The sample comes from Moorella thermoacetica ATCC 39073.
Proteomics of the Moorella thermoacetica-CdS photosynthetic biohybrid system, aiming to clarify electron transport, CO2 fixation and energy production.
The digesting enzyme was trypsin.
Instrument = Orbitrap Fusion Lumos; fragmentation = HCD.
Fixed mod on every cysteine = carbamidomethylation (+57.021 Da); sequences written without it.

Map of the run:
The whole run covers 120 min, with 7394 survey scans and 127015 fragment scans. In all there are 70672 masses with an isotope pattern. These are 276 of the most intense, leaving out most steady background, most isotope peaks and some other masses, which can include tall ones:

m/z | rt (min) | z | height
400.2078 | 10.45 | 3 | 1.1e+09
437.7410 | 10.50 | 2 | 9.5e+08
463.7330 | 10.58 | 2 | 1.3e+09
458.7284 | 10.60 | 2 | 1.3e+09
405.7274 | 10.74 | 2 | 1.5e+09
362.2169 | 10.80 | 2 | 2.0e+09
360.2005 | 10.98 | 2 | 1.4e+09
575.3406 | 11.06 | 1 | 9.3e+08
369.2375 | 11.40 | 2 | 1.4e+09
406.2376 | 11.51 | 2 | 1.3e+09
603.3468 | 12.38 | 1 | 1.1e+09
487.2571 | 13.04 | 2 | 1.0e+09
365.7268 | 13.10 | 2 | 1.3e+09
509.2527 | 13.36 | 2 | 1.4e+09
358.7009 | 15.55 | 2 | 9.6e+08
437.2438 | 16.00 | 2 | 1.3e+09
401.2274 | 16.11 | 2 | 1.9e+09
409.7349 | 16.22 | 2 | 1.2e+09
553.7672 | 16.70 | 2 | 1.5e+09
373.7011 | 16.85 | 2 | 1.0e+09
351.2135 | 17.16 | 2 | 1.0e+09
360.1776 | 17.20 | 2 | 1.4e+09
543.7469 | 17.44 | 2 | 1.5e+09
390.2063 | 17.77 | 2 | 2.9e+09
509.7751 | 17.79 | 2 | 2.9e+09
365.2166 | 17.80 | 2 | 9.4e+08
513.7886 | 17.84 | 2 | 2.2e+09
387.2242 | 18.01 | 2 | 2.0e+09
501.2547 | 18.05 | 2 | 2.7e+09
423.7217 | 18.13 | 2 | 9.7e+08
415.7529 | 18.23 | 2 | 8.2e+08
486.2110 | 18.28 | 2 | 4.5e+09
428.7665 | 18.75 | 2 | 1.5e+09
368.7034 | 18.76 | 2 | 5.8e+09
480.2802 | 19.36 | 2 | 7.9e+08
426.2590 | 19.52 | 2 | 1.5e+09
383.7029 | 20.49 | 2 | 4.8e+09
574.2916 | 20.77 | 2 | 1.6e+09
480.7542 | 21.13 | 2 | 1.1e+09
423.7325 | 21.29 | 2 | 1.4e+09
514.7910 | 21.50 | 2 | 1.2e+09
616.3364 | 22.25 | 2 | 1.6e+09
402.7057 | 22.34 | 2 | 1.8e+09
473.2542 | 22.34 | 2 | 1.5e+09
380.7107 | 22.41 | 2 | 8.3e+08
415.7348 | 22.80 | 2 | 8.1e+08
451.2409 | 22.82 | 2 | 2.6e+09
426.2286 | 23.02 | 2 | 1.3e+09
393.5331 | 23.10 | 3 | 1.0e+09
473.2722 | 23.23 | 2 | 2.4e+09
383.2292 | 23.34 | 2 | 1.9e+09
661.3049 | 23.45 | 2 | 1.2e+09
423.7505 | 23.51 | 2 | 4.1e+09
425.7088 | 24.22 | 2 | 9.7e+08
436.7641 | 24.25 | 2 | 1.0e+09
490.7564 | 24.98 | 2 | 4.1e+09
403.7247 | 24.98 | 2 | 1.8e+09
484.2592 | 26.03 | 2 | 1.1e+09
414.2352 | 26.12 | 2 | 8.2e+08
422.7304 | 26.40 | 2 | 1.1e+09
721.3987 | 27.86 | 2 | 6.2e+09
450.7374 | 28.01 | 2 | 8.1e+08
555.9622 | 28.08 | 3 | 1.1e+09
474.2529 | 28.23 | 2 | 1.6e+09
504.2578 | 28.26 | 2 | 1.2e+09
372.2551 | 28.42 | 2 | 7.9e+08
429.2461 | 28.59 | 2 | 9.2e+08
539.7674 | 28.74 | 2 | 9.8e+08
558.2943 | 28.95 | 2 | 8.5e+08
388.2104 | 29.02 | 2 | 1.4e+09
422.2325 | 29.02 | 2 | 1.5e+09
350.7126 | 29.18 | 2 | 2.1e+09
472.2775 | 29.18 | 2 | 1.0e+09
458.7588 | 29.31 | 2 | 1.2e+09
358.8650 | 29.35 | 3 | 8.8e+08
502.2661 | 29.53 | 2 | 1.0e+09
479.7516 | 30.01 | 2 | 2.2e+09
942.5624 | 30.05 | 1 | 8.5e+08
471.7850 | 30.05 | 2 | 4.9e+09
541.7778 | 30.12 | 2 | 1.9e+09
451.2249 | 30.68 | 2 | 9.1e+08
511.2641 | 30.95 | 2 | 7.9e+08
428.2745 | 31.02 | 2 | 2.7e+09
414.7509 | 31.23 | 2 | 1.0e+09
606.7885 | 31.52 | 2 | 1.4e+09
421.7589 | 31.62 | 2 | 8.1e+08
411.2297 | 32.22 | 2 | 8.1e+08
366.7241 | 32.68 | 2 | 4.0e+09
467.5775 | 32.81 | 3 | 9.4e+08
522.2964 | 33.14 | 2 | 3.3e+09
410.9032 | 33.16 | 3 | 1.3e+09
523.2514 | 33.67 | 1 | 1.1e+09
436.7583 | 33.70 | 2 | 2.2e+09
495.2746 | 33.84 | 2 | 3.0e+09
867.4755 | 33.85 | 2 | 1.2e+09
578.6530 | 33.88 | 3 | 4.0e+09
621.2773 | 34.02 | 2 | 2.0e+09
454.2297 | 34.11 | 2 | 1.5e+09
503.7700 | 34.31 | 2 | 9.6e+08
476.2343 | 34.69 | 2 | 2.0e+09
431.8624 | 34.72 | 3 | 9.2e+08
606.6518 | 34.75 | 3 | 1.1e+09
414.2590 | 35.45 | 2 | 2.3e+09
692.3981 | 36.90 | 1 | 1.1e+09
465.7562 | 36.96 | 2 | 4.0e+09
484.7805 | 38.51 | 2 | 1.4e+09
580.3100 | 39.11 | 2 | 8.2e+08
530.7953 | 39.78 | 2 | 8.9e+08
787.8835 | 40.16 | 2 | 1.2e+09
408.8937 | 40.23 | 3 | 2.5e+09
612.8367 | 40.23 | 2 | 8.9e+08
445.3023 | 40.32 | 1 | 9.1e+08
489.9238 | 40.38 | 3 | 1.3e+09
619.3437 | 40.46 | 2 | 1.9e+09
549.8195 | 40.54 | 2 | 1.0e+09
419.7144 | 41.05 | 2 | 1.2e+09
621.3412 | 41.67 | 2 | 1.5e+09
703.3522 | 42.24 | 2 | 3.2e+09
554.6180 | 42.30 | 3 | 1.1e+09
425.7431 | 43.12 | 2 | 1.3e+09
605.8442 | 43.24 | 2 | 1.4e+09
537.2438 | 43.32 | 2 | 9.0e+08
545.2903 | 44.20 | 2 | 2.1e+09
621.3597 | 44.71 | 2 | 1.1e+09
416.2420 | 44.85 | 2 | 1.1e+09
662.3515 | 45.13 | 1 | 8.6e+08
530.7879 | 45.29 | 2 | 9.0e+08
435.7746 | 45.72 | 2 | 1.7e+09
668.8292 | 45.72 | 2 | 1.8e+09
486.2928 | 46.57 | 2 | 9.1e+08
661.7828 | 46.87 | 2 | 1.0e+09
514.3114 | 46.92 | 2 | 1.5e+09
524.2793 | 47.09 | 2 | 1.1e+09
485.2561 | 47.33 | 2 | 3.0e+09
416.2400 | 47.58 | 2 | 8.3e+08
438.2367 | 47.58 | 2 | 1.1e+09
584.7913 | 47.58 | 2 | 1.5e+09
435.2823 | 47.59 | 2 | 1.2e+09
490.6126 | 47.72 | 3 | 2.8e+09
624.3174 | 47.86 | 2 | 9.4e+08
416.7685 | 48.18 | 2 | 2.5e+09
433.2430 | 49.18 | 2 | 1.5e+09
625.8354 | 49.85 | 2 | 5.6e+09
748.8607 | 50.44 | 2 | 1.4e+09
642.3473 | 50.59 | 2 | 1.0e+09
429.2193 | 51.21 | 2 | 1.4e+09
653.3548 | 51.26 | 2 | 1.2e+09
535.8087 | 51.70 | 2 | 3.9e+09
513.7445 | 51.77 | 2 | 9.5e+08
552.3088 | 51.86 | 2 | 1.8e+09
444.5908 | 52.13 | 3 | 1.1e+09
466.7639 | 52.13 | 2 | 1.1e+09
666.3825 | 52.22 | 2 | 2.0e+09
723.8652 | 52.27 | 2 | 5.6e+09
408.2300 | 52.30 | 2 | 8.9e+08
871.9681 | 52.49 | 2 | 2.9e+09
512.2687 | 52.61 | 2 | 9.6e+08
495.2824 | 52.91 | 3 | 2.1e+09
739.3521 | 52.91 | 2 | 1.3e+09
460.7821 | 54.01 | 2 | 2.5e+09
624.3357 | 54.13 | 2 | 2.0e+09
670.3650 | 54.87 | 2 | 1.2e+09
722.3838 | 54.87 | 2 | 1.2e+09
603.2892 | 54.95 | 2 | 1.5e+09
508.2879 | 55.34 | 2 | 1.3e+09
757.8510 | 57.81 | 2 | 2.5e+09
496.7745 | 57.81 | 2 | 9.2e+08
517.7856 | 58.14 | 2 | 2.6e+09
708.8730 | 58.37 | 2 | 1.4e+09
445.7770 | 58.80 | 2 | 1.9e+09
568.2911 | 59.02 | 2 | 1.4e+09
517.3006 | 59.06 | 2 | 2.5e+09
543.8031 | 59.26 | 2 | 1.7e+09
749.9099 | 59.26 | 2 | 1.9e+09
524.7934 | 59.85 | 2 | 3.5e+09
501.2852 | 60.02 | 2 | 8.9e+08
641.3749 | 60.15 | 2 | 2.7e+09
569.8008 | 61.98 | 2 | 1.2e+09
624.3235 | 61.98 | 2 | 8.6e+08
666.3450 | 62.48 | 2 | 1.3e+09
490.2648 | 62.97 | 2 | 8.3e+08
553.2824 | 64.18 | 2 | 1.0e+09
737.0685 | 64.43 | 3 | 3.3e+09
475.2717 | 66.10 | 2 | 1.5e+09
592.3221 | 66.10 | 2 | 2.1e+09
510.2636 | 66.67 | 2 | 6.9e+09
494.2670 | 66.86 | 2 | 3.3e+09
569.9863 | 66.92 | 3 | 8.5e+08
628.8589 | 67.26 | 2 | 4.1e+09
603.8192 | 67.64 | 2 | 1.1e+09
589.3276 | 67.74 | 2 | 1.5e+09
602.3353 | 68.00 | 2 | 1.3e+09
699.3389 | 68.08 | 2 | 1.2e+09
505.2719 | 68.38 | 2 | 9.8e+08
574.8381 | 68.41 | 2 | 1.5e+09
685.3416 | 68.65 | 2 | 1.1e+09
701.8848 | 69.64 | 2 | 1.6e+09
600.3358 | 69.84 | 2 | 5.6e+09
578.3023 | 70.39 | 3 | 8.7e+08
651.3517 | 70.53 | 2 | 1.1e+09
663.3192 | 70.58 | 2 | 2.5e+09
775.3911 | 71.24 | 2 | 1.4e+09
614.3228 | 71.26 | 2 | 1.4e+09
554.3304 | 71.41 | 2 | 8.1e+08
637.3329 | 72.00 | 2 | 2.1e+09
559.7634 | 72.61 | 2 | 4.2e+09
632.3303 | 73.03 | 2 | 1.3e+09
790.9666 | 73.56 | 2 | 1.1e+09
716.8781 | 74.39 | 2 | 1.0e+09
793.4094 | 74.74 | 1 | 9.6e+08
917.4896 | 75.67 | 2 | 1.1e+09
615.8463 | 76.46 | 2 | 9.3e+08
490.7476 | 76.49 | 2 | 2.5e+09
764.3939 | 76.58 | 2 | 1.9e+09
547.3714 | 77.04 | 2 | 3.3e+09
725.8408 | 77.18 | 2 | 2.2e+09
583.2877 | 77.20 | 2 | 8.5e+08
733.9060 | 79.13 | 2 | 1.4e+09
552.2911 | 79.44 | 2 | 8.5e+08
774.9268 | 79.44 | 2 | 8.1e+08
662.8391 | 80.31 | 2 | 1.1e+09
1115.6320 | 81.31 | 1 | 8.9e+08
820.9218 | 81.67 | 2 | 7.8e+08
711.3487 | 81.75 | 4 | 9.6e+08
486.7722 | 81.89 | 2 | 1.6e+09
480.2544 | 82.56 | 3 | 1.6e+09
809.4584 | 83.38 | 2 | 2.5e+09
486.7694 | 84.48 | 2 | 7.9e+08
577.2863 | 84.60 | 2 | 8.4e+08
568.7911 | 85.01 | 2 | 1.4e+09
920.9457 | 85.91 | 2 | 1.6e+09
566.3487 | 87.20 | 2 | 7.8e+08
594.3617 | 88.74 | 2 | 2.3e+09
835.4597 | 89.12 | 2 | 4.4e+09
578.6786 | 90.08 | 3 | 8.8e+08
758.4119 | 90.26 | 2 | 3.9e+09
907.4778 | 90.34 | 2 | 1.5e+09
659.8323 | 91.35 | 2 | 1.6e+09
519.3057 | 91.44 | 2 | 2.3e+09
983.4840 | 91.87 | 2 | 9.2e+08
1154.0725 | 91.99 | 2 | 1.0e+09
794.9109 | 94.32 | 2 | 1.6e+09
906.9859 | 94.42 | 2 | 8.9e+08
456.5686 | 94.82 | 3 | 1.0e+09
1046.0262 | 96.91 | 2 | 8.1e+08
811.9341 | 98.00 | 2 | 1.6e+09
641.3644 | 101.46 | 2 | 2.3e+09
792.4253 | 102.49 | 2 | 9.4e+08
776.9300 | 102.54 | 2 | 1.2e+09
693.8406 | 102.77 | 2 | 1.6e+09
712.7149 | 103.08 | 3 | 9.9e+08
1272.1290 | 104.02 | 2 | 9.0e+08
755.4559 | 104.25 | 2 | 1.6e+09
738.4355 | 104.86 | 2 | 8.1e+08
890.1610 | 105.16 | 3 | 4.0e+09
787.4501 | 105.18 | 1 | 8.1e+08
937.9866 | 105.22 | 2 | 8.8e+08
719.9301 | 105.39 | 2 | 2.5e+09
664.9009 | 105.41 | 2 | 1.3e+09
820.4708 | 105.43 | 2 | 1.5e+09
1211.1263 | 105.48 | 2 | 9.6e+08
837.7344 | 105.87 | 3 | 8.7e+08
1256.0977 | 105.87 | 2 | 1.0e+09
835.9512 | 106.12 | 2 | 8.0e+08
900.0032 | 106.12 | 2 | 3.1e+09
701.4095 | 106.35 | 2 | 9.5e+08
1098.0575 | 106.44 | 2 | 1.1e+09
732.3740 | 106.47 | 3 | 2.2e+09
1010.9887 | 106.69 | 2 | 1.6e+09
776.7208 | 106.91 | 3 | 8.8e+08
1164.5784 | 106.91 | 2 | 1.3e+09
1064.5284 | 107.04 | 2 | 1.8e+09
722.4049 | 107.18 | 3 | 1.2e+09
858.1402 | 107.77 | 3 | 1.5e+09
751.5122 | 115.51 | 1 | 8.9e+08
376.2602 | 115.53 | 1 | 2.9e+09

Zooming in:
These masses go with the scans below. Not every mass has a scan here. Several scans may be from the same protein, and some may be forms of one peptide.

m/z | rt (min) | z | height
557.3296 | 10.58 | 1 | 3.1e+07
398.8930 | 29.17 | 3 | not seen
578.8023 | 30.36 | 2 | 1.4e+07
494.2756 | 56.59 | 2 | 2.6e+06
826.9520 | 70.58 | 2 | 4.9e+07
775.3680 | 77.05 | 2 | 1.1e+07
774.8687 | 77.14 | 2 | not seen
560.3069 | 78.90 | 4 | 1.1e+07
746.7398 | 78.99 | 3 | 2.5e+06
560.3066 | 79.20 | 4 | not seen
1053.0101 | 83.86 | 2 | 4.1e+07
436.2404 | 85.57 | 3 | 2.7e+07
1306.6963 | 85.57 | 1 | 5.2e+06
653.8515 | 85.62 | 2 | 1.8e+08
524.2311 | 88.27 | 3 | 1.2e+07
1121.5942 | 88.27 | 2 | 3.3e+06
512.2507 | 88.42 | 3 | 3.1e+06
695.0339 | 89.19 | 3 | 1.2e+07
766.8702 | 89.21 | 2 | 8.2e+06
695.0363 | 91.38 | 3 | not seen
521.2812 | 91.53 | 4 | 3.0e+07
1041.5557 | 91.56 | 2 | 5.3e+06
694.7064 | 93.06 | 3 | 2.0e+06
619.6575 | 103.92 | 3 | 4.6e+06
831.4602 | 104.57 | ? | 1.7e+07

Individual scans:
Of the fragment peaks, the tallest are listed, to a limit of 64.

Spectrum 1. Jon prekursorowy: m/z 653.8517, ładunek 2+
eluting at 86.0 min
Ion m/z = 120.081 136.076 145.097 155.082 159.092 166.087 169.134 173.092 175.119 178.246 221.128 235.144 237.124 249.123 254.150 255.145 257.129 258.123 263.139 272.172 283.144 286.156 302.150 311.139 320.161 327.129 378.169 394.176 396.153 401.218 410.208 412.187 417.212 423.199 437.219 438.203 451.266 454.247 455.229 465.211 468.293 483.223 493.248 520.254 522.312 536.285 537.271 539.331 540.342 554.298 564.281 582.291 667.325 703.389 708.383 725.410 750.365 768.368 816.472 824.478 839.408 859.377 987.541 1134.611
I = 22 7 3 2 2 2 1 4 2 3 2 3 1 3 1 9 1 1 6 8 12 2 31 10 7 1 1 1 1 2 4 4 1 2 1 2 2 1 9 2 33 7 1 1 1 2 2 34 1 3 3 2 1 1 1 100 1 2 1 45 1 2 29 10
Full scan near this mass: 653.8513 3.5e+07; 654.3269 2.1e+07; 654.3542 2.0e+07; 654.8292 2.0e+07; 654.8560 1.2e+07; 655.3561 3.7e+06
Top candidate: ATFYVWAPVPR (99%)
Explained peaks:
175.119	y1
272.172	y2
468.293	y4
539.331	y5
725.410	y6
824.478	y7
987.541	y8
1134.611	y9
173.092	b2
320.161	b3
483.223	b4
582.291	b5
768.368	b6
839.408	b7
255.145	y2-NH3
451.266	y4-NH3
708.383	y6-NH3
155.082	b2-H2O
302.150	b3-H2O
465.211	b4-H2O
564.281	b5-H2O
750.365	b6-H2O
145.097	a2
455.229	a4
554.298	a5
221.128	int(TF-CO)
235.144	int(YV-CO)
249.123	int(TF)
258.123	int(WA)
263.139	int(YV)
283.144	int(FY-CO)
286.156	int(VW)
311.139	int(FY)
394.176	int(TFY-H2O)
410.208	int(FYV)
412.187	int(TFY)
454.247	int(VWAP)
520.254	int(YVWA)
120.081	F immonium
136.076	Y immonium
159.092	W immonium

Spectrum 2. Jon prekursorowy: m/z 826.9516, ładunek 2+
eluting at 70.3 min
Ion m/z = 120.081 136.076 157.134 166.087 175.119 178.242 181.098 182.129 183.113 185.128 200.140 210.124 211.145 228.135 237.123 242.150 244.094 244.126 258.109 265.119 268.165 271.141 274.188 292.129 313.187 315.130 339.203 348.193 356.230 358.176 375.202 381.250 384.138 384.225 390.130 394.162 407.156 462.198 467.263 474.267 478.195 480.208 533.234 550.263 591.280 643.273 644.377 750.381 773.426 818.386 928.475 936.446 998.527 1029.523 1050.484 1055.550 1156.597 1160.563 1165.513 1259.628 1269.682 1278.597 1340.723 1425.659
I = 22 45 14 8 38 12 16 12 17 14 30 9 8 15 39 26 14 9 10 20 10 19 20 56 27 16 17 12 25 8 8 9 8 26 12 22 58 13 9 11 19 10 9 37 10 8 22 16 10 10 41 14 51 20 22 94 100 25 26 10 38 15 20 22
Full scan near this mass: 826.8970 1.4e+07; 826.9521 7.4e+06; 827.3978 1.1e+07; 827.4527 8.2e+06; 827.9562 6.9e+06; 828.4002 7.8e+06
Top candidate: AGIAALTGPQEGLAEVR (99%)
Explained peaks:
175.119	y1
274.188	y2
474.267	y4
644.377	y6
998.527	y9
1055.550	y10
1156.597	y11
1269.682	y12
1340.723	y13
242.150	b3
313.187	b4
384.225	b5
356.230	a5
315.130	int(QEG)

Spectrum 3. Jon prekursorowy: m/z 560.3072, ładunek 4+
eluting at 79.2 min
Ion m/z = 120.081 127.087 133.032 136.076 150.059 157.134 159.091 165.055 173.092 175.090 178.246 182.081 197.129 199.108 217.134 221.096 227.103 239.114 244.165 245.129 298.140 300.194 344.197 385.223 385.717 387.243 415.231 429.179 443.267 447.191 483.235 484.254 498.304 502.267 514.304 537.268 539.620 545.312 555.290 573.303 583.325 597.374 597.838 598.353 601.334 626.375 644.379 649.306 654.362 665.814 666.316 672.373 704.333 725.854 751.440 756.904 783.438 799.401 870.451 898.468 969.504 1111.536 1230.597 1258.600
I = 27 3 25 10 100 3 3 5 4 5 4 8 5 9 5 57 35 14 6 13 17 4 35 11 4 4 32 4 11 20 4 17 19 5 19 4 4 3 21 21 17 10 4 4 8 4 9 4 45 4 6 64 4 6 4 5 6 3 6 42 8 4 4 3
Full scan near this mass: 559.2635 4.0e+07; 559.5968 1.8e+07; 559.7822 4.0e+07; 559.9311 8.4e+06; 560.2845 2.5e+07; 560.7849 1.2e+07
Top candidate: RDIIVEGFNSLGWHLEKPK (90%)
Explained peaks:
244.165	y2
751.440	y6
597.838	y10++
756.904	y13++
385.223	b3
498.304	b4
597.374	b5
783.438	b7
545.312	y9-H2O++
120.081	F immonium
159.091	W immonium

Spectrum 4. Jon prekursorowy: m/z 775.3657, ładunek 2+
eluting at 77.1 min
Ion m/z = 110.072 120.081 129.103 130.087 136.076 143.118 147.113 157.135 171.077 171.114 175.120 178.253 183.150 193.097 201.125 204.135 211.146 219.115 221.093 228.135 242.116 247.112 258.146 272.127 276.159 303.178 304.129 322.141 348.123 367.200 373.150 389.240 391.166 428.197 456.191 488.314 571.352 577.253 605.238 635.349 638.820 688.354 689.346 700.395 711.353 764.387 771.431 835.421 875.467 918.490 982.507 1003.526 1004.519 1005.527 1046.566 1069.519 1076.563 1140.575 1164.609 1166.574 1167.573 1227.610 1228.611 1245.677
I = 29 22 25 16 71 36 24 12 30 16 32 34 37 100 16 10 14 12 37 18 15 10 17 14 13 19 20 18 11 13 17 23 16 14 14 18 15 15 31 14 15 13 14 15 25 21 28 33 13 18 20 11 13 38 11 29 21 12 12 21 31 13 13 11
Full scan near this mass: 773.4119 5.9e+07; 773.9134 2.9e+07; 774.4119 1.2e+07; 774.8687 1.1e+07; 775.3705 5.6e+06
Top candidate: GYTSASFAEM(ox)VLEK with an M+1 precursor (99%)
Explained peaks:
147.113	y1
276.159	y2
389.240	y3
488.314	y4
635.349	y5
764.387	y6
835.421	y7
982.507	y8
1069.519	y9
1140.575	y10
1227.610	y11
221.093	b2
322.141	b3
129.103	y1-H2O
130.087	y1-NH3
258.146	y2-H2O
571.352	y5-CH4SO
700.395	y6-CH4SO
771.431	y7-CH4SO
1005.527	y9-CH4SO
1076.563	y10-CH4SO
304.129	b3-H2O
391.166	b4-H2O
193.097	a2
348.123	int(AEM(ox))
120.081	F immonium
136.076	Y immonium
1228.611	y11 isotope

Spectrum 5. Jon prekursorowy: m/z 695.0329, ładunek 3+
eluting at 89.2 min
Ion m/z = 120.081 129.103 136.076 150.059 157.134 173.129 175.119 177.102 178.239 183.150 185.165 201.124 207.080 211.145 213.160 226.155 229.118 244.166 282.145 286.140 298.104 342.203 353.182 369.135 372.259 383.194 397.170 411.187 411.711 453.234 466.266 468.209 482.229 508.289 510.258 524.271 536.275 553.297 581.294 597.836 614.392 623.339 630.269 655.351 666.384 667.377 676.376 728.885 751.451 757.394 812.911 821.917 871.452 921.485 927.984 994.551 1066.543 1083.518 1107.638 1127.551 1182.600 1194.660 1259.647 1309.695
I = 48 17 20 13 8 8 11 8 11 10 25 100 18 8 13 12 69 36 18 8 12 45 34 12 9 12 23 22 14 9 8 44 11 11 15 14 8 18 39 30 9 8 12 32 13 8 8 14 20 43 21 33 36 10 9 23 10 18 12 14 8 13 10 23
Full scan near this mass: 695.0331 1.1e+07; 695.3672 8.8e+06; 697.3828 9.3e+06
Relative to scan 3, the neutral mass is about 155.12 Da lighter. The peaks in common include scan 3's y2, y6 and y10++.
Top candidate: DIIVEGFN(deam)SLGWHLEKPK (99%)
Explained peaks:
244.166	y2
372.259	y3
614.392	y5
751.451	y6
994.551	y8
1107.638	y9
1194.660	y10
597.836	y10++
1309.695	y11
655.351	y11++
728.885	y12++
757.394	y13++
821.917	y14++
871.452	y15++
927.984	y16++
229.118	b2
342.203	b3
129.103	y1-H2O
226.155	y2-H2O
812.911	y14-H2O++
201.124	a2
185.165	int(IV-CO)
213.160	int(IV)
286.140	int(VEG)
508.289	int(HLEK)
120.081	F immonium

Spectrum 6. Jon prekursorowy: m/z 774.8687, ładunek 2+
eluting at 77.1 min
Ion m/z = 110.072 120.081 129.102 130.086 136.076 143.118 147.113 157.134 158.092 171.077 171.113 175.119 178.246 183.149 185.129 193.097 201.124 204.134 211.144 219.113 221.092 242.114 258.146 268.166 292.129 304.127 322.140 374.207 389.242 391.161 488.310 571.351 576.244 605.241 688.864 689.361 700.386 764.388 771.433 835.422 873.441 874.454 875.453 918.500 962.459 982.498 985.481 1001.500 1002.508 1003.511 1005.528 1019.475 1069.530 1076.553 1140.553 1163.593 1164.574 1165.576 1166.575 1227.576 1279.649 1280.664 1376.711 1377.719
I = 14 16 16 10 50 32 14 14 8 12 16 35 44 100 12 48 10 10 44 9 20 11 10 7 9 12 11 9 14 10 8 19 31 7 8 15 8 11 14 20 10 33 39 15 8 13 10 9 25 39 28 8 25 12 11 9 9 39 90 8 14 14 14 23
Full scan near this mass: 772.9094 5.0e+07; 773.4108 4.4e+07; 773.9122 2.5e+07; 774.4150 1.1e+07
Top candidate: GYTSASFAEM(ox)VLEK (99%)
Explained peaks:
147.113	y1
389.242	y3
488.310	y4
764.388	y6
835.422	y7
982.498	y8
1069.530	y9
1140.553	y10
1227.576	y11
221.092	b2
322.140	b3
129.102	y1-H2O
130.086	y1-NH3
258.146	y2-H2O
571.351	y5-CH4SO
700.386	y6-CH4SO
771.433	y7-CH4SO
918.500	y8-CH4SO
1005.528	y9-CH4SO
1163.593	y11-CH4SO
304.127	b3-H2O
391.161	b4-H2O
193.097	a2
120.081	F immonium
136.076	Y immonium

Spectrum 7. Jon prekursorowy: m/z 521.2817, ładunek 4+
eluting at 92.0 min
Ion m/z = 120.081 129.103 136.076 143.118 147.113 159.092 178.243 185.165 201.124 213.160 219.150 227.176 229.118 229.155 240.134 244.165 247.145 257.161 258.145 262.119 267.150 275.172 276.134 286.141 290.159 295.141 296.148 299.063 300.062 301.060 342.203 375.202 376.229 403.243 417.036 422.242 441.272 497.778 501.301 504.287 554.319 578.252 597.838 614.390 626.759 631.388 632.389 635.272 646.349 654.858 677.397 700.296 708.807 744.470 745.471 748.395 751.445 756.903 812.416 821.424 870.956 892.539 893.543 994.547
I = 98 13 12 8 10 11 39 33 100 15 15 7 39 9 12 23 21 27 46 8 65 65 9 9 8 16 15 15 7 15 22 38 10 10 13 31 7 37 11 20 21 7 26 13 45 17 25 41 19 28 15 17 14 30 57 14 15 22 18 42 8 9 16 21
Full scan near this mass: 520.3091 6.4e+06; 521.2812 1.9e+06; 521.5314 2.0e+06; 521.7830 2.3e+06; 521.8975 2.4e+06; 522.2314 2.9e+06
Against scan 5, this peptide measures about 0.98 Da lighter. Recurring here: that scan's b2, b3, y2, y5, y6, y8 and y10++. Shifted by that mass, divided by the ion's charge: that scan's y11++ to 654.858, y13++ to 756.903, y14++ to 821.424, y15++ to 870.956.
Top candidate: DIIVEGFNSLGWHLEKPK (99%)
Explained peaks:
147.113	y1
244.165	y2
501.301	y4
614.390	y5
751.445	y6
376.229	y6++
994.547	y8
497.778	y8++
554.319	y9++
597.838	y10++
654.858	y11++
756.903	y13++
821.424	y14++
870.956	y15++
229.118	b2
342.203	b3
441.272	b4
129.103	y1-H2O
646.349	y11-NH3++
748.395	y13-NH3++
812.416	y14-H2O++
201.124	a2
185.165	int(IV-CO)
213.160	int(IV)
227.176	int(II)
240.134	int(EK-H2O)
258.145	int(EK)
262.119	int(FN)
286.141	int(VEG)
120.081	F immonium
159.092	W immonium

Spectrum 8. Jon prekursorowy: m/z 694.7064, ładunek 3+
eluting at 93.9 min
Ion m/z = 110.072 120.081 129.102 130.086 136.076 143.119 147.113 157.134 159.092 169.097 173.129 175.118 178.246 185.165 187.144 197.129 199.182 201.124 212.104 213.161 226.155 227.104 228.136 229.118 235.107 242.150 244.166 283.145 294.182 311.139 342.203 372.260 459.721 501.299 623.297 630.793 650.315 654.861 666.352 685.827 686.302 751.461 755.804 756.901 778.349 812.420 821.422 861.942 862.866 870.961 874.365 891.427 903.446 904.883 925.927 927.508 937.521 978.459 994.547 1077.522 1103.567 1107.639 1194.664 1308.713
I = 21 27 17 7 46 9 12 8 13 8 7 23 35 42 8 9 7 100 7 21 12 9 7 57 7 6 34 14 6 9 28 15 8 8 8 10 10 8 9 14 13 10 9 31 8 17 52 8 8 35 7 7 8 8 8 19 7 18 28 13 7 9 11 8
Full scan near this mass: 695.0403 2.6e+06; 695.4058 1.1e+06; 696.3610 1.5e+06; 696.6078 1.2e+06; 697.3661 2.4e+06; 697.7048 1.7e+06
The same neutral mass as scan 7, in a different charge state, but 2 min later. The peaks in common include that scan's y2, y4, y6, y8, y11++, y13++, y14++ and y15++.
Top candidate: DIIVEGFNSLGWHLEKPK (99%)
Explained peaks:
147.113	y1
244.166	y2
372.260	y3
501.299	y4
751.461	y6
937.521	y7
994.547	y8
1107.639	y9
1194.664	y10
1308.713	y11
654.861	y11++
756.901	y13++
821.422	y14++
870.961	y15++
927.508	y16++
229.118	b2
342.203	b3
129.102	y1-H2O
130.086	y1-NH3
226.155	y2-H2O
242.150	y4-H2O++
812.420	y14-H2O++
861.942	y15-H2O++
201.124	a2
185.165	int(IV-CO)
213.161	int(IV)
110.072	H immonium
120.081	F immonium
159.092	W immonium

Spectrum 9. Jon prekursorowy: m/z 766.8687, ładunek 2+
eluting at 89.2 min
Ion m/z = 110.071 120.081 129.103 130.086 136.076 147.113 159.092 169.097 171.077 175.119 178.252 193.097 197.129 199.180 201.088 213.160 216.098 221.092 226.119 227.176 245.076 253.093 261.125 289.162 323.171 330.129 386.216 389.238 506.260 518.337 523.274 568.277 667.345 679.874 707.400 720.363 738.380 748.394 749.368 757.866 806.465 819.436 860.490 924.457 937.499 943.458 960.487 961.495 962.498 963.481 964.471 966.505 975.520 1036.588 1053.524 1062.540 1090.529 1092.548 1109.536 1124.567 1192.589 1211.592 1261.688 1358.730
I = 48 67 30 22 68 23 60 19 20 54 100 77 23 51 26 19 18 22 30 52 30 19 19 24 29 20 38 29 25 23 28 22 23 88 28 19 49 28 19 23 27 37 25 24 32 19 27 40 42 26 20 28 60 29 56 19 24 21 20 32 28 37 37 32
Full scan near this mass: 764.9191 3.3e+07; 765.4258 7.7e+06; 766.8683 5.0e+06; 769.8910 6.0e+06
Relative to scan 6, the neutral mass is about 16.00 Da lighter. Shared peaks include that scan's b2, y1 and y3. Shifted by that mass: scan 6's y6 to 748.394, y7 to 819.436, y8 to 966.505, y9 to 1053.524, y10 to 1124.567.
Top candidate: GYTSASFAEMVLEK (99%)
Explained peaks:
147.113	y1
389.238	y3
748.394	y6
819.436	y7
966.505	y8
1053.524	y9
1124.567	y10
1211.592	y11
221.092	b2
129.103	y1-H2O
130.086	y1-NH3
193.097	a2
757.866	parent-H2O++
120.081	F immonium
136.076	Y immonium

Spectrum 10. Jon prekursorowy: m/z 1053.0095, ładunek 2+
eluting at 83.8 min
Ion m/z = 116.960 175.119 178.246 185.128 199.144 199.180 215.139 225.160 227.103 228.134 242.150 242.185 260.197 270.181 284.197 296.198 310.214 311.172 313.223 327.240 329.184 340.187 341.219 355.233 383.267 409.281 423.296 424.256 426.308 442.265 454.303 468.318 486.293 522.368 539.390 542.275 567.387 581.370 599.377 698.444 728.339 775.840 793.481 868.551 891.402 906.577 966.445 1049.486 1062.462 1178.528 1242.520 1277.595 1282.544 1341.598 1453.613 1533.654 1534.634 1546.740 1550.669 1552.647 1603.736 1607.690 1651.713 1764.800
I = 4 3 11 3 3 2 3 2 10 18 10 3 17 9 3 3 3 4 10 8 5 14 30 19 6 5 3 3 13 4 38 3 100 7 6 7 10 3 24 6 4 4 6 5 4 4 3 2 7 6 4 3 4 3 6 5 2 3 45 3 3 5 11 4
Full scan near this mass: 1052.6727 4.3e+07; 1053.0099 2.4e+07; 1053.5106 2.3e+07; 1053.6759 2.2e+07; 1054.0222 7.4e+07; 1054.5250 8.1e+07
Top candidate: AGVIITPGNGYGNYGEGYFR (99%)
Explained peaks:
175.119	y1
542.275	y4
728.339	y6
891.402	y7
1062.462	y9
1282.544	y11
1453.613	y13
1550.669	y14
775.840	y14++
1651.713	y15
1764.800	y16
228.134	b3
341.219	b4
454.303	b5
1533.654	y14-NH3
1603.736	b17-NH3
313.223	a4
426.308	a5
270.181	int(GVI)
383.267	int(GVII)

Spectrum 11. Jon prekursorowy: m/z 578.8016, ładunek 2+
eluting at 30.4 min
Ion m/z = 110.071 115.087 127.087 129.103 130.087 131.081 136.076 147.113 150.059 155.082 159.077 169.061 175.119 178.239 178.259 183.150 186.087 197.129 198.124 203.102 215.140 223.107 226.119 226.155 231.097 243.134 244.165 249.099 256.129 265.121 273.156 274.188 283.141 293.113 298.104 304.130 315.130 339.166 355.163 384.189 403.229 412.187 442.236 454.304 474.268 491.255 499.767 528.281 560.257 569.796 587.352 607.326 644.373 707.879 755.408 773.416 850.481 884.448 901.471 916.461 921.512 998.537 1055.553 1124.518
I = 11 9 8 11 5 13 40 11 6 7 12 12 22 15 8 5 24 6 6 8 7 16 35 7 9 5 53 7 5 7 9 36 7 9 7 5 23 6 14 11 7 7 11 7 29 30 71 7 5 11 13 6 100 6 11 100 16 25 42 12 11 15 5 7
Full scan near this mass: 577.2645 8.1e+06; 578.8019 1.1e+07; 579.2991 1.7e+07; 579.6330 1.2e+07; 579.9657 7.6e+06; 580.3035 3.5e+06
Relative to scan 2, this peptide measures about 496.30 Da lighter. Recurring here: that scan's y1, y2, y4, y6, y9 and y10.
Top candidate: TGPQEGLAEVR (99%)
Explained peaks:
175.119	y1
274.188	y2
403.229	y3
474.268	y4
587.352	y5
644.373	y6
773.416	y7
901.471	y8
998.537	y9
499.767	y9++
1055.553	y10
528.281	y10++
159.077	b2
256.129	b3
384.189	b4
755.408	y7-H2O
884.448	y8-NH3
442.236	y8-H2O++
491.255	y9-NH3++
131.081	a2
569.796	parent-H2O++
127.087	int(GP-CO)
155.082	int(GP)
198.124	int(PQ-CO)
226.119	int(PQ)
283.141	int(GPQ)
315.130	int(QEG)
355.163	int(PQE)

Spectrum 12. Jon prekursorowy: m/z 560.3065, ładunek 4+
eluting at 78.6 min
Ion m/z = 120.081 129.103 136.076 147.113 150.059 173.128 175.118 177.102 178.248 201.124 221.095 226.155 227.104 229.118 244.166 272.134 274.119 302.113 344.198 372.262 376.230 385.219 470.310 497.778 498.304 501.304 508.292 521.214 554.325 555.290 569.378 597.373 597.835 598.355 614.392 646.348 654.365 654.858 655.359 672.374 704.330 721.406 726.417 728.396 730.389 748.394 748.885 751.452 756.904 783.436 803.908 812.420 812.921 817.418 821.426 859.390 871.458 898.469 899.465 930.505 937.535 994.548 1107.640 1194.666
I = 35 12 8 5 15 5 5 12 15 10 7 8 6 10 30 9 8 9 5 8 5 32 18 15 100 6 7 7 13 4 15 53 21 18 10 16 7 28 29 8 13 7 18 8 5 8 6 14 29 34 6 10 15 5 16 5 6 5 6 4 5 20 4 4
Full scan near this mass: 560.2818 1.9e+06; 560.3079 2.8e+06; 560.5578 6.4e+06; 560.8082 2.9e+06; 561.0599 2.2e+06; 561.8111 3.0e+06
The same precursor as scan 3. The peaks in common include that scan's b3, b4, b5, b7, y2, y6, y10++ and y13++.
Top candidate: RDIIVEGFNSLGWHLEKPK (99%)
Explained peaks:
147.113	y1
244.166	y2
372.262	y3
501.304	y4
614.392	y5
751.452	y6
376.230	y6++
937.535	y7
994.548	y8
497.778	y8++
1107.640	y9
554.325	y9++
1194.666	y10
597.835	y10++
654.858	y11++
728.396	y12++
756.904	y13++
821.426	y14++
272.134	b2
385.219	b3
498.304	b4
597.373	b5
726.417	b6
783.436	b7
930.505	b8
812.921	b14++
129.103	y1-H2O
226.155	y2-H2O
646.348	y11-NH3++
748.394	y13-NH3++
812.420	y14-H2O++
803.908	b14-H2O++
470.310	a4
569.378	a5
173.128	int(SL-CO)
201.124	int(SL)
229.118	int(DI)
508.292	int(HLEK)
120.081	F immonium
655.359	y11++ isotope

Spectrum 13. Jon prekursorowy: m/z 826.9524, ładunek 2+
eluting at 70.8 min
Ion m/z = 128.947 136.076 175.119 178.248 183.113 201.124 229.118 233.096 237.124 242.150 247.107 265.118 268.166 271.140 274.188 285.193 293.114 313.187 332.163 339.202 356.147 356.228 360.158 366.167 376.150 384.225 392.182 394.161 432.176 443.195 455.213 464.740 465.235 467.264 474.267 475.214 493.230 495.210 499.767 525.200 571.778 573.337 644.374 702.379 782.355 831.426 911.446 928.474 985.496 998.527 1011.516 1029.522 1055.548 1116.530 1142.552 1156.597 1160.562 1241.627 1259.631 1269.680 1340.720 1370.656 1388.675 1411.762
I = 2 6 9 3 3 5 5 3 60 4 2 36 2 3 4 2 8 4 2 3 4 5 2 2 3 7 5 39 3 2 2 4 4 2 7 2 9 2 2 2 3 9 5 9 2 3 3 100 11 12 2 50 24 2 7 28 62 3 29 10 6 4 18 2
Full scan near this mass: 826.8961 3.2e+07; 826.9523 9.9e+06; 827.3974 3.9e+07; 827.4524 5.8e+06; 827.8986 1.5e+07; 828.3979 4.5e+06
Same precursor as scan 2 and at about the same time. The peaks in common include that scan's y2, y4, y6, y9, y10, y11, y12 and y13.
Top candidate: AGIAALTGPQEGLAEVR (99%)
Explained peaks:
175.119	y1
274.188	y2
474.267	y4
644.374	y6
998.527	y9
499.767	y9++
1055.548	y10
1156.597	y11
1269.680	y12
1340.720	y13
1411.762	y14
242.150	b3
313.187	b4
384.225	b5
285.193	a4
356.228	a5

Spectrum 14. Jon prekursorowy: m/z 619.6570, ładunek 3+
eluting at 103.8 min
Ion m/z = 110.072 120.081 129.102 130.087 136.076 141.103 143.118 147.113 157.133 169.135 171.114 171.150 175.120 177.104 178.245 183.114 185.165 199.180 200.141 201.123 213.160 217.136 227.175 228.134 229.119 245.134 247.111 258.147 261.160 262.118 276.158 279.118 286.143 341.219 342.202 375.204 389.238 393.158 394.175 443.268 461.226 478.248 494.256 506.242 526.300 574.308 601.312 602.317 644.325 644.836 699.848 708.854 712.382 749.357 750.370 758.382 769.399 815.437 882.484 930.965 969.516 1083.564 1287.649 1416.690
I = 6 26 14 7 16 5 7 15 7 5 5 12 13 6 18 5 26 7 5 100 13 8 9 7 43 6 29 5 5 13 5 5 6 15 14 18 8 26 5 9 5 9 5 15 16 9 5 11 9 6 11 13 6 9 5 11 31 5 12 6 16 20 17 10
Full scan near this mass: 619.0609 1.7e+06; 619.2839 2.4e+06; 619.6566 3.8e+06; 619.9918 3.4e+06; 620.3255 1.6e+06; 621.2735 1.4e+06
Compared with scan 8, the neutral mass is about 225.15 Da lighter. Shared peaks include scan 8's b2, b3 and y1. Moved by the same mass: that scan's y4 to 276.158 (y2 here), y6 to 526.300 (y4 here), y7 to 712.382 (y5 here), y8 to 769.399 (y6 here), y9 to 882.484 (y7 here).
Top candidate: DIIVEGFNSLGWHLEK (99%)
Explained peaks:
147.113	y1
276.158	y2
389.238	y3
526.300	y4
712.382	y5
769.399	y6
882.484	y7
969.516	y8
1083.564	y9
1287.649	y11
644.325	y11++
1416.690	y12
708.854	y12++
758.382	y13++
229.119	b2
342.202	b3
129.102	y1-H2O
130.087	y1-NH3
258.147	y2-H2O
699.848	y12-H2O++
201.123	a2
143.118	int(LG-CO)
171.114	int(LG)
185.165	int(IV-CO)
199.180	int(II-CO)
213.160	int(IV)
227.175	int(II)
262.118	int(FN)
110.072	H immonium
120.081	F immonium

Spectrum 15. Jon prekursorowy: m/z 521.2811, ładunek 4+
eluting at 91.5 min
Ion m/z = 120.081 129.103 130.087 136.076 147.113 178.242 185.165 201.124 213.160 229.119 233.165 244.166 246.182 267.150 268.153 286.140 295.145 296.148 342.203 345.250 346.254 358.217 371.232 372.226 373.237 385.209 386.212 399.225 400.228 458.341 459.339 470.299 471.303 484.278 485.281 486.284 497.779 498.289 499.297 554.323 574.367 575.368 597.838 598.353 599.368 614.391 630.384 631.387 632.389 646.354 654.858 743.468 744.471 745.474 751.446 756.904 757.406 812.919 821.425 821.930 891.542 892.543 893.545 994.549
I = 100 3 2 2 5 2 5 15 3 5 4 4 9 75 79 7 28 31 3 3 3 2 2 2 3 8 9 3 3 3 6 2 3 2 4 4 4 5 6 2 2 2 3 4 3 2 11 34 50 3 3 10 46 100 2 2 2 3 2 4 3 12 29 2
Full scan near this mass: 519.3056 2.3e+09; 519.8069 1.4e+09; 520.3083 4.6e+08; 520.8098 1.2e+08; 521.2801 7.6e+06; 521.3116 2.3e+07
Same neutral mass as scan 8, at another charge, but 2 min earlier. Recurring here: scan 8's b3, y1, y2, y6, y8, y11++, y13++ and y14++.
Top candidate: DIIVEGFNSLGWHLEKPK (99%)
Explained peaks:
147.113	y1
244.166	y2
614.391	y5
751.446	y6
994.549	y8
497.779	y8++
554.323	y9++
597.838	y10++
654.858	y11++
756.904	y13++
821.425	y14++
229.119	b2
342.203	b3
129.103	y1-H2O
130.087	y1-NH3
484.278	y4-NH3
812.919	y14-NH3++
201.124	a2
286.140	int(VEG)
371.232	int(LEK)
399.225	int(IVEG)
120.081	F immonium
757.406	y13++ isotope
821.930	y14++ isotope

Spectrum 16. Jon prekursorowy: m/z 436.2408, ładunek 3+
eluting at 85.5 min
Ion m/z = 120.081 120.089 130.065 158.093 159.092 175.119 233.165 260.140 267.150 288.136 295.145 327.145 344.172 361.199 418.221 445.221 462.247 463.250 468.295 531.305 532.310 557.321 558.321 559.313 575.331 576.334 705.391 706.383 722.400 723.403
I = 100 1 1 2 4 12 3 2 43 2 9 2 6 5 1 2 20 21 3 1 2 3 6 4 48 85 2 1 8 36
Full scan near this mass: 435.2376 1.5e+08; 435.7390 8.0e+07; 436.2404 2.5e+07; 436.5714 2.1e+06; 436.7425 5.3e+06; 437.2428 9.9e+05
Top candidate: ATFYVWAPVPR (60%); or something unlisted (40%)
Explained peaks:
175.119	y1
468.295	y4
158.093	y1-NH3
120.081	F immonium
159.092	W immonium

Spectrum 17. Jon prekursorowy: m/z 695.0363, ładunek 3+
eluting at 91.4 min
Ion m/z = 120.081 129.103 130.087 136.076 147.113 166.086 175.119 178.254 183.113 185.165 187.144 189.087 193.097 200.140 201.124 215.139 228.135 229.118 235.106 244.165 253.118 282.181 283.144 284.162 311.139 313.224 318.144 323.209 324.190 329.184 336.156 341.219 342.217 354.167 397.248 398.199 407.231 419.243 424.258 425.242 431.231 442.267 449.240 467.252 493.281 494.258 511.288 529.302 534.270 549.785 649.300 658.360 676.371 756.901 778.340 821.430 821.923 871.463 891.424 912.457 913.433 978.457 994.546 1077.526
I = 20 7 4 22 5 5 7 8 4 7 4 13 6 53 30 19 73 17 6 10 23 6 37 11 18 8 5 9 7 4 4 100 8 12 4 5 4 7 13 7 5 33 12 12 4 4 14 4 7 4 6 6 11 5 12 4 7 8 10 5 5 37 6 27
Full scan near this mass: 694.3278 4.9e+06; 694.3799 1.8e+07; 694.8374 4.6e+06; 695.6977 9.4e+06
Top candidate: DIIVEGFNSLGWHLEKPK with an M+1 precursor (25%); or DIIVEGFN(deam)SLGWHLEKPK (20%); or something unlisted (55%)
Deamidation and a 13C precursor both add about 1 Da.
Explained peaks (top candidate):
147.113	y1
244.165	y2
994.546	y8
756.901	y13++
821.430	y14++
229.118	b2
129.103	y1-H2O
130.087	y1-NH3
324.190	b3-H2O
201.124	a2
120.081	F immonium

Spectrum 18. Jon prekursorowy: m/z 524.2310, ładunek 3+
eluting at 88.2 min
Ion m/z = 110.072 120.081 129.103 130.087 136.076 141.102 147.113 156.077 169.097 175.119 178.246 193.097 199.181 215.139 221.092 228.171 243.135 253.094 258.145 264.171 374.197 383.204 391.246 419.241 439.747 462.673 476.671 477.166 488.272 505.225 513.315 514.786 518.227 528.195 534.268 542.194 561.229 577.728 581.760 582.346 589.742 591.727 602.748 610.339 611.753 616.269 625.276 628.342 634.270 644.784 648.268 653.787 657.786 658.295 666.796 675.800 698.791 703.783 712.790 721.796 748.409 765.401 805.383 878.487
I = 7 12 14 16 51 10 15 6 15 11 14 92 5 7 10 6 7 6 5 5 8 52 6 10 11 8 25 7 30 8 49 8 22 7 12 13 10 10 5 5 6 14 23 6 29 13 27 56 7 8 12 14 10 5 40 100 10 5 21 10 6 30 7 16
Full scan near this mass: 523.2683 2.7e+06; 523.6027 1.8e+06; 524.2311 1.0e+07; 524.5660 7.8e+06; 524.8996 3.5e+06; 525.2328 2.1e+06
Top candidate: GYTSASFAEMVLEK, carrying a calcium ion in place of two protons (+37.947 Da) at an undetermined site (40%); or something unlisted (60%)
Explained peaks:
147.113	y1
581.760	y10++
625.276	y11++
675.800	y12++
505.225	y13+++
221.092	b2
129.103	y1-H2O
130.087	y1-NH3
258.145	y2-H2O
616.269	y11-H2O++
666.796	y12-H2O++
193.097	a2
518.227	parent-H2O+++
120.081	F immonium
136.076	Y immonium

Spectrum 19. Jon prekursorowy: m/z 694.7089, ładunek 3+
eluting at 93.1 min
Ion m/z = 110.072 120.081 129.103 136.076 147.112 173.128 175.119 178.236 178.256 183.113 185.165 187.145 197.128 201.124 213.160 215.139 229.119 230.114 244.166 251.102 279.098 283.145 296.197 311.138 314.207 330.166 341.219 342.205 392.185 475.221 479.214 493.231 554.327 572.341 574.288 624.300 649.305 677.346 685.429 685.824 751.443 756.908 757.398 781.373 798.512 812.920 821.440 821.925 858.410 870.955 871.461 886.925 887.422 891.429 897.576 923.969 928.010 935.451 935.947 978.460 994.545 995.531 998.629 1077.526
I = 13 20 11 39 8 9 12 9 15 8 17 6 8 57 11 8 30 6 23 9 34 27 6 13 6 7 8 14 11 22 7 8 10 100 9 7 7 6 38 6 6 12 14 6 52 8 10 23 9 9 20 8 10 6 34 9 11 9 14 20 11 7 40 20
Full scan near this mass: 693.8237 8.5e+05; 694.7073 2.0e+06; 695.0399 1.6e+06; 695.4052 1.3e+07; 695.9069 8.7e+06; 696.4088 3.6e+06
The same neutral mass as scan 7, at another charge. The peaks in common include that scan's b3, y1, y2, y6, y8, y9++, y13++ and y15++.
Top candidate: DIIVEGFNSLGWHLEKPK (90%)
Explained peaks:
147.112	y1
244.166	y2
751.443	y6
994.545	y8
554.327	y9++
756.908	y13++
870.955	y15++
229.119	b2
342.205	b3
129.103	y1-H2O
812.920	y14-NH3++
201.124	a2
314.207	a3
110.072	H immonium
120.081	F immonium
Likely co-fragmented peptide: YDITVILPGTIGK (2+, m/z 695.40): b2 279.098, b3 392.185, b4 493.231, y6 572.341, y7 685.429, y8 798.512, y9 897.576, y10 998.629

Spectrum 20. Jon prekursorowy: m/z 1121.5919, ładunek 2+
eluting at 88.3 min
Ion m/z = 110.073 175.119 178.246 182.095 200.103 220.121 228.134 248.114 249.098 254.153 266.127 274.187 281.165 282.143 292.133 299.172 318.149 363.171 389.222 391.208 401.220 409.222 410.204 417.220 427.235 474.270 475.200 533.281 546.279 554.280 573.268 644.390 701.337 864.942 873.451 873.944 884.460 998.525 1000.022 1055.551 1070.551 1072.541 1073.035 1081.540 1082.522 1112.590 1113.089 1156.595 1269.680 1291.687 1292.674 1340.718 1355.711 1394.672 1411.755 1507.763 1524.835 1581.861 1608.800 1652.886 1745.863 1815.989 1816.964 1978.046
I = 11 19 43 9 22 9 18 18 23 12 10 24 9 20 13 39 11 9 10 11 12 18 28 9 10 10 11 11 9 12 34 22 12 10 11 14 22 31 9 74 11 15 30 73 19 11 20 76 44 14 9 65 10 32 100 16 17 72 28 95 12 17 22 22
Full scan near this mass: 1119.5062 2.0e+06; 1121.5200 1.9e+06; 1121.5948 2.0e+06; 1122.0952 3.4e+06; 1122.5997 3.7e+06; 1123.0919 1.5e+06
Compared with scan 13, this peptide measures about 589.28 Da heavier. Shared peaks include that scan's y2, y4, y9, y10, y11, y12, y13 and y14.
Top candidate: QAVQYAGIAALTGPQEGLAEVR (99%)
Explained peaks:
175.119	y1
274.187	y2
474.270	y4
998.525	y9
1055.551	y10
1156.595	y11
1269.680	y12
1340.718	y13
1411.755	y14
1524.835	y15
1581.861	y16
1652.886	y17
200.103	b2
299.172	b3
427.235	b4
182.095	b2-H2O
281.165	b3-H2O
282.143	b3-NH3
409.222	b4-H2O
410.204	b4-NH3
573.268	b5-NH3
884.460	b9-H2O
1112.590	parent-H2O++
1113.089	parent-NH3++
228.134	int(VQ)

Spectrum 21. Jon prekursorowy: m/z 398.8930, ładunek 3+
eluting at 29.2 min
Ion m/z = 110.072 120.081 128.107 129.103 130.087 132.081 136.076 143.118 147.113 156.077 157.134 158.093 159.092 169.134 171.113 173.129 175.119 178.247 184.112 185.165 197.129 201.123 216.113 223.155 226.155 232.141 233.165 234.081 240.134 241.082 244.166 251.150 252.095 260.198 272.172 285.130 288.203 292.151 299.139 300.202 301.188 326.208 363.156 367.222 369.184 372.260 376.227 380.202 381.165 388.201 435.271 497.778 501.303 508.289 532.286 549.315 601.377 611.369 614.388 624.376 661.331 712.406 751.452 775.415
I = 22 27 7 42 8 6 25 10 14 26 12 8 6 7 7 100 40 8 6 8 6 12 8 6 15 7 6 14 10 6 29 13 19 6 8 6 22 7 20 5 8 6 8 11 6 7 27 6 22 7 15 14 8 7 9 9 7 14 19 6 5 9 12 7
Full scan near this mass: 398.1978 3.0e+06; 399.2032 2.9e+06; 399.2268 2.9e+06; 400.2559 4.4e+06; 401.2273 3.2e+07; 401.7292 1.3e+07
Compared with scan 15, the neutral mass is about 887.44 Da lighter. Shared peaks include that scan's y1, y2, y5, y6 and y8++.
Top candidate: SLGWHLEKPK (99%)
Explained peaks:
147.113	y1
244.166	y2
372.260	y3
501.303	y4
614.388	y5
751.452	y6
376.227	y6++
497.778	y8++
201.123	b2
129.103	y1-H2O
130.087	y1-NH3
226.155	y2-H2O
367.222	y6-H2O++
240.134	b3-H2O
173.129	a2
381.165	int(GWH)
508.289	int(HLEK)
110.072	H immonium
159.092	W immonium

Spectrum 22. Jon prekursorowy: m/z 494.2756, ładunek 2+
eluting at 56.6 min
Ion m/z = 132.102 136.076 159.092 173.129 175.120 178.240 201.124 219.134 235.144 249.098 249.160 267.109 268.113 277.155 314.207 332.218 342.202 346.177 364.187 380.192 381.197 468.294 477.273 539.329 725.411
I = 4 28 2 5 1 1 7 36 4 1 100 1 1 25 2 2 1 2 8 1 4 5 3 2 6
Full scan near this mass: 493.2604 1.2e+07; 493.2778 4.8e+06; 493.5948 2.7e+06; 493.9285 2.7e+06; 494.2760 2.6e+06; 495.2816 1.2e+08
Compared with scan 1, this peptide measures about 319.15 Da lighter. Shared peaks include that scan's y1, y4, y5 and y6.
Top candidate: YVWAPVPR (85%); or something unlisted (15%)
Explained peaks:
175.120	y1
468.294	y4
539.329	y5
725.411	y6
235.144	a2
136.076	Y immonium
159.092	W immonium

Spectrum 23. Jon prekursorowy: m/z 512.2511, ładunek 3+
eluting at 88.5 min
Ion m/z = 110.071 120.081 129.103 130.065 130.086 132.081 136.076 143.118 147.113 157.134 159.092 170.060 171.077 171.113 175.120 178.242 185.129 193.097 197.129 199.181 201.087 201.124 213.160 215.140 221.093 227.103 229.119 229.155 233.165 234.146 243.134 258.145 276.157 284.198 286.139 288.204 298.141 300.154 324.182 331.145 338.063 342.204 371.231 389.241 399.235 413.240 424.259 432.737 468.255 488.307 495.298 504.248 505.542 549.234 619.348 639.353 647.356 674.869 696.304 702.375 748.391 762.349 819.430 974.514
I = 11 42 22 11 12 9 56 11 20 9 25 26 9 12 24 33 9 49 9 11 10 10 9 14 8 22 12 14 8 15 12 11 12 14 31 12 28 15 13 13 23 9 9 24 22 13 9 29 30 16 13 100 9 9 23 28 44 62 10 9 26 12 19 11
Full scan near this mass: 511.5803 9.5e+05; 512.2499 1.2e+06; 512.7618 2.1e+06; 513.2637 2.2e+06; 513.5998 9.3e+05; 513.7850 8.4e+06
Top candidate: GYTSASFAEMVLEK with an M+2 precursor (99%)
Explained peaks:
147.113	y1
276.157	y2
389.241	y3
488.307	y4
619.348	y5
748.391	y6
819.430	y7
221.093	b2
129.103	y1-H2O
130.086	y1-NH3
258.145	y2-H2O
371.231	y3-H2O
549.234	b6-H2O
696.304	b7-H2O
193.097	a2
342.204	int(VLE)
120.081	F immonium
136.076	Y immonium

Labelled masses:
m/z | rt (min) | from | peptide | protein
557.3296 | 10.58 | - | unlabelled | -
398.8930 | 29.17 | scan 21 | SLGWHLEKPK | dapL
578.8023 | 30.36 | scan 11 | TGPQEGLAEVR | dapL
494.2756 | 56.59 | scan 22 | YVWAPVPR | dapL
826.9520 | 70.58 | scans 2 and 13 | AGIAALTGPQEGLAEVR | dapL
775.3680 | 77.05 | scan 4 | GYTSASFAEM(ox)VLEK with an M+1 precursor | dapL
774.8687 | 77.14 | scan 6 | GYTSASFAEM(ox)VLEK | dapL
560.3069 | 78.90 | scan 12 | RDIIVEGFNSLGWHLEKPK | dapL
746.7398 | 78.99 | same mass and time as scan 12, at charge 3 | RDIIVEGFNSLGWHLEKPK | dapL
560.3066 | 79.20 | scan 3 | RDIIVEGFNSLGWHLEKPK | dapL
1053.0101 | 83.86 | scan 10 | AGVIITPGNGYGNYGEGYFR | dapL
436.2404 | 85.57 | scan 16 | ATFYVWAPVPR (uncertain) | dapL, if the peptide is right
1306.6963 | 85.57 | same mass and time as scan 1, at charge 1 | ATFYVWAPVPR | dapL
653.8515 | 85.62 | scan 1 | ATFYVWAPVPR | dapL
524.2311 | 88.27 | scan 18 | GYTSASFAEMVLEK plus a calcium ion in place of two protons (+37.947 Da), site not determined (only a guess) | dapL, if the peptide is right
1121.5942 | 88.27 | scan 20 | QAVQYAGIAALTGPQEGLAEVR | dapL
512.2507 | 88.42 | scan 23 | GYTSASFAEMVLEK with an M+2 precursor | dapL
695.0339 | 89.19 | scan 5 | DIIVEGFN(deam)SLGWHLEKPK | dapL
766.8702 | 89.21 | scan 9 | GYTSASFAEMVLEK | dapL
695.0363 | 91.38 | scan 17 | DIIVEGFNSLGWHLEKPK with an M+1 precursor (only a guess) | dapL, if the peptide is right
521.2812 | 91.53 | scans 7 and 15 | DIIVEGFNSLGWHLEKPK | dapL
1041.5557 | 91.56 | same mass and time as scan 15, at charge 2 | DIIVEGFNSLGWHLEKPK | dapL
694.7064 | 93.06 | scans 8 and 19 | DIIVEGFNSLGWHLEKPK | dapL
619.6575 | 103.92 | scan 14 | DIIVEGFNSLGWHLEK | dapL
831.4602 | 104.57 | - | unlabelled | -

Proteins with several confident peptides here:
- Scans 1, 2, 3, 4, 5, 6, 7, 8, 9, 10, 11, 12, 13, 14, 15, 19, 20, 21, 22 and 23: 11 peptides of LL-diaminopimelate aminotransferase (dapL, Q2RK33). These scans cover residues 273-294 and 301-364 of its 390 residues. Scans 16, 17 and 18 may belong here too.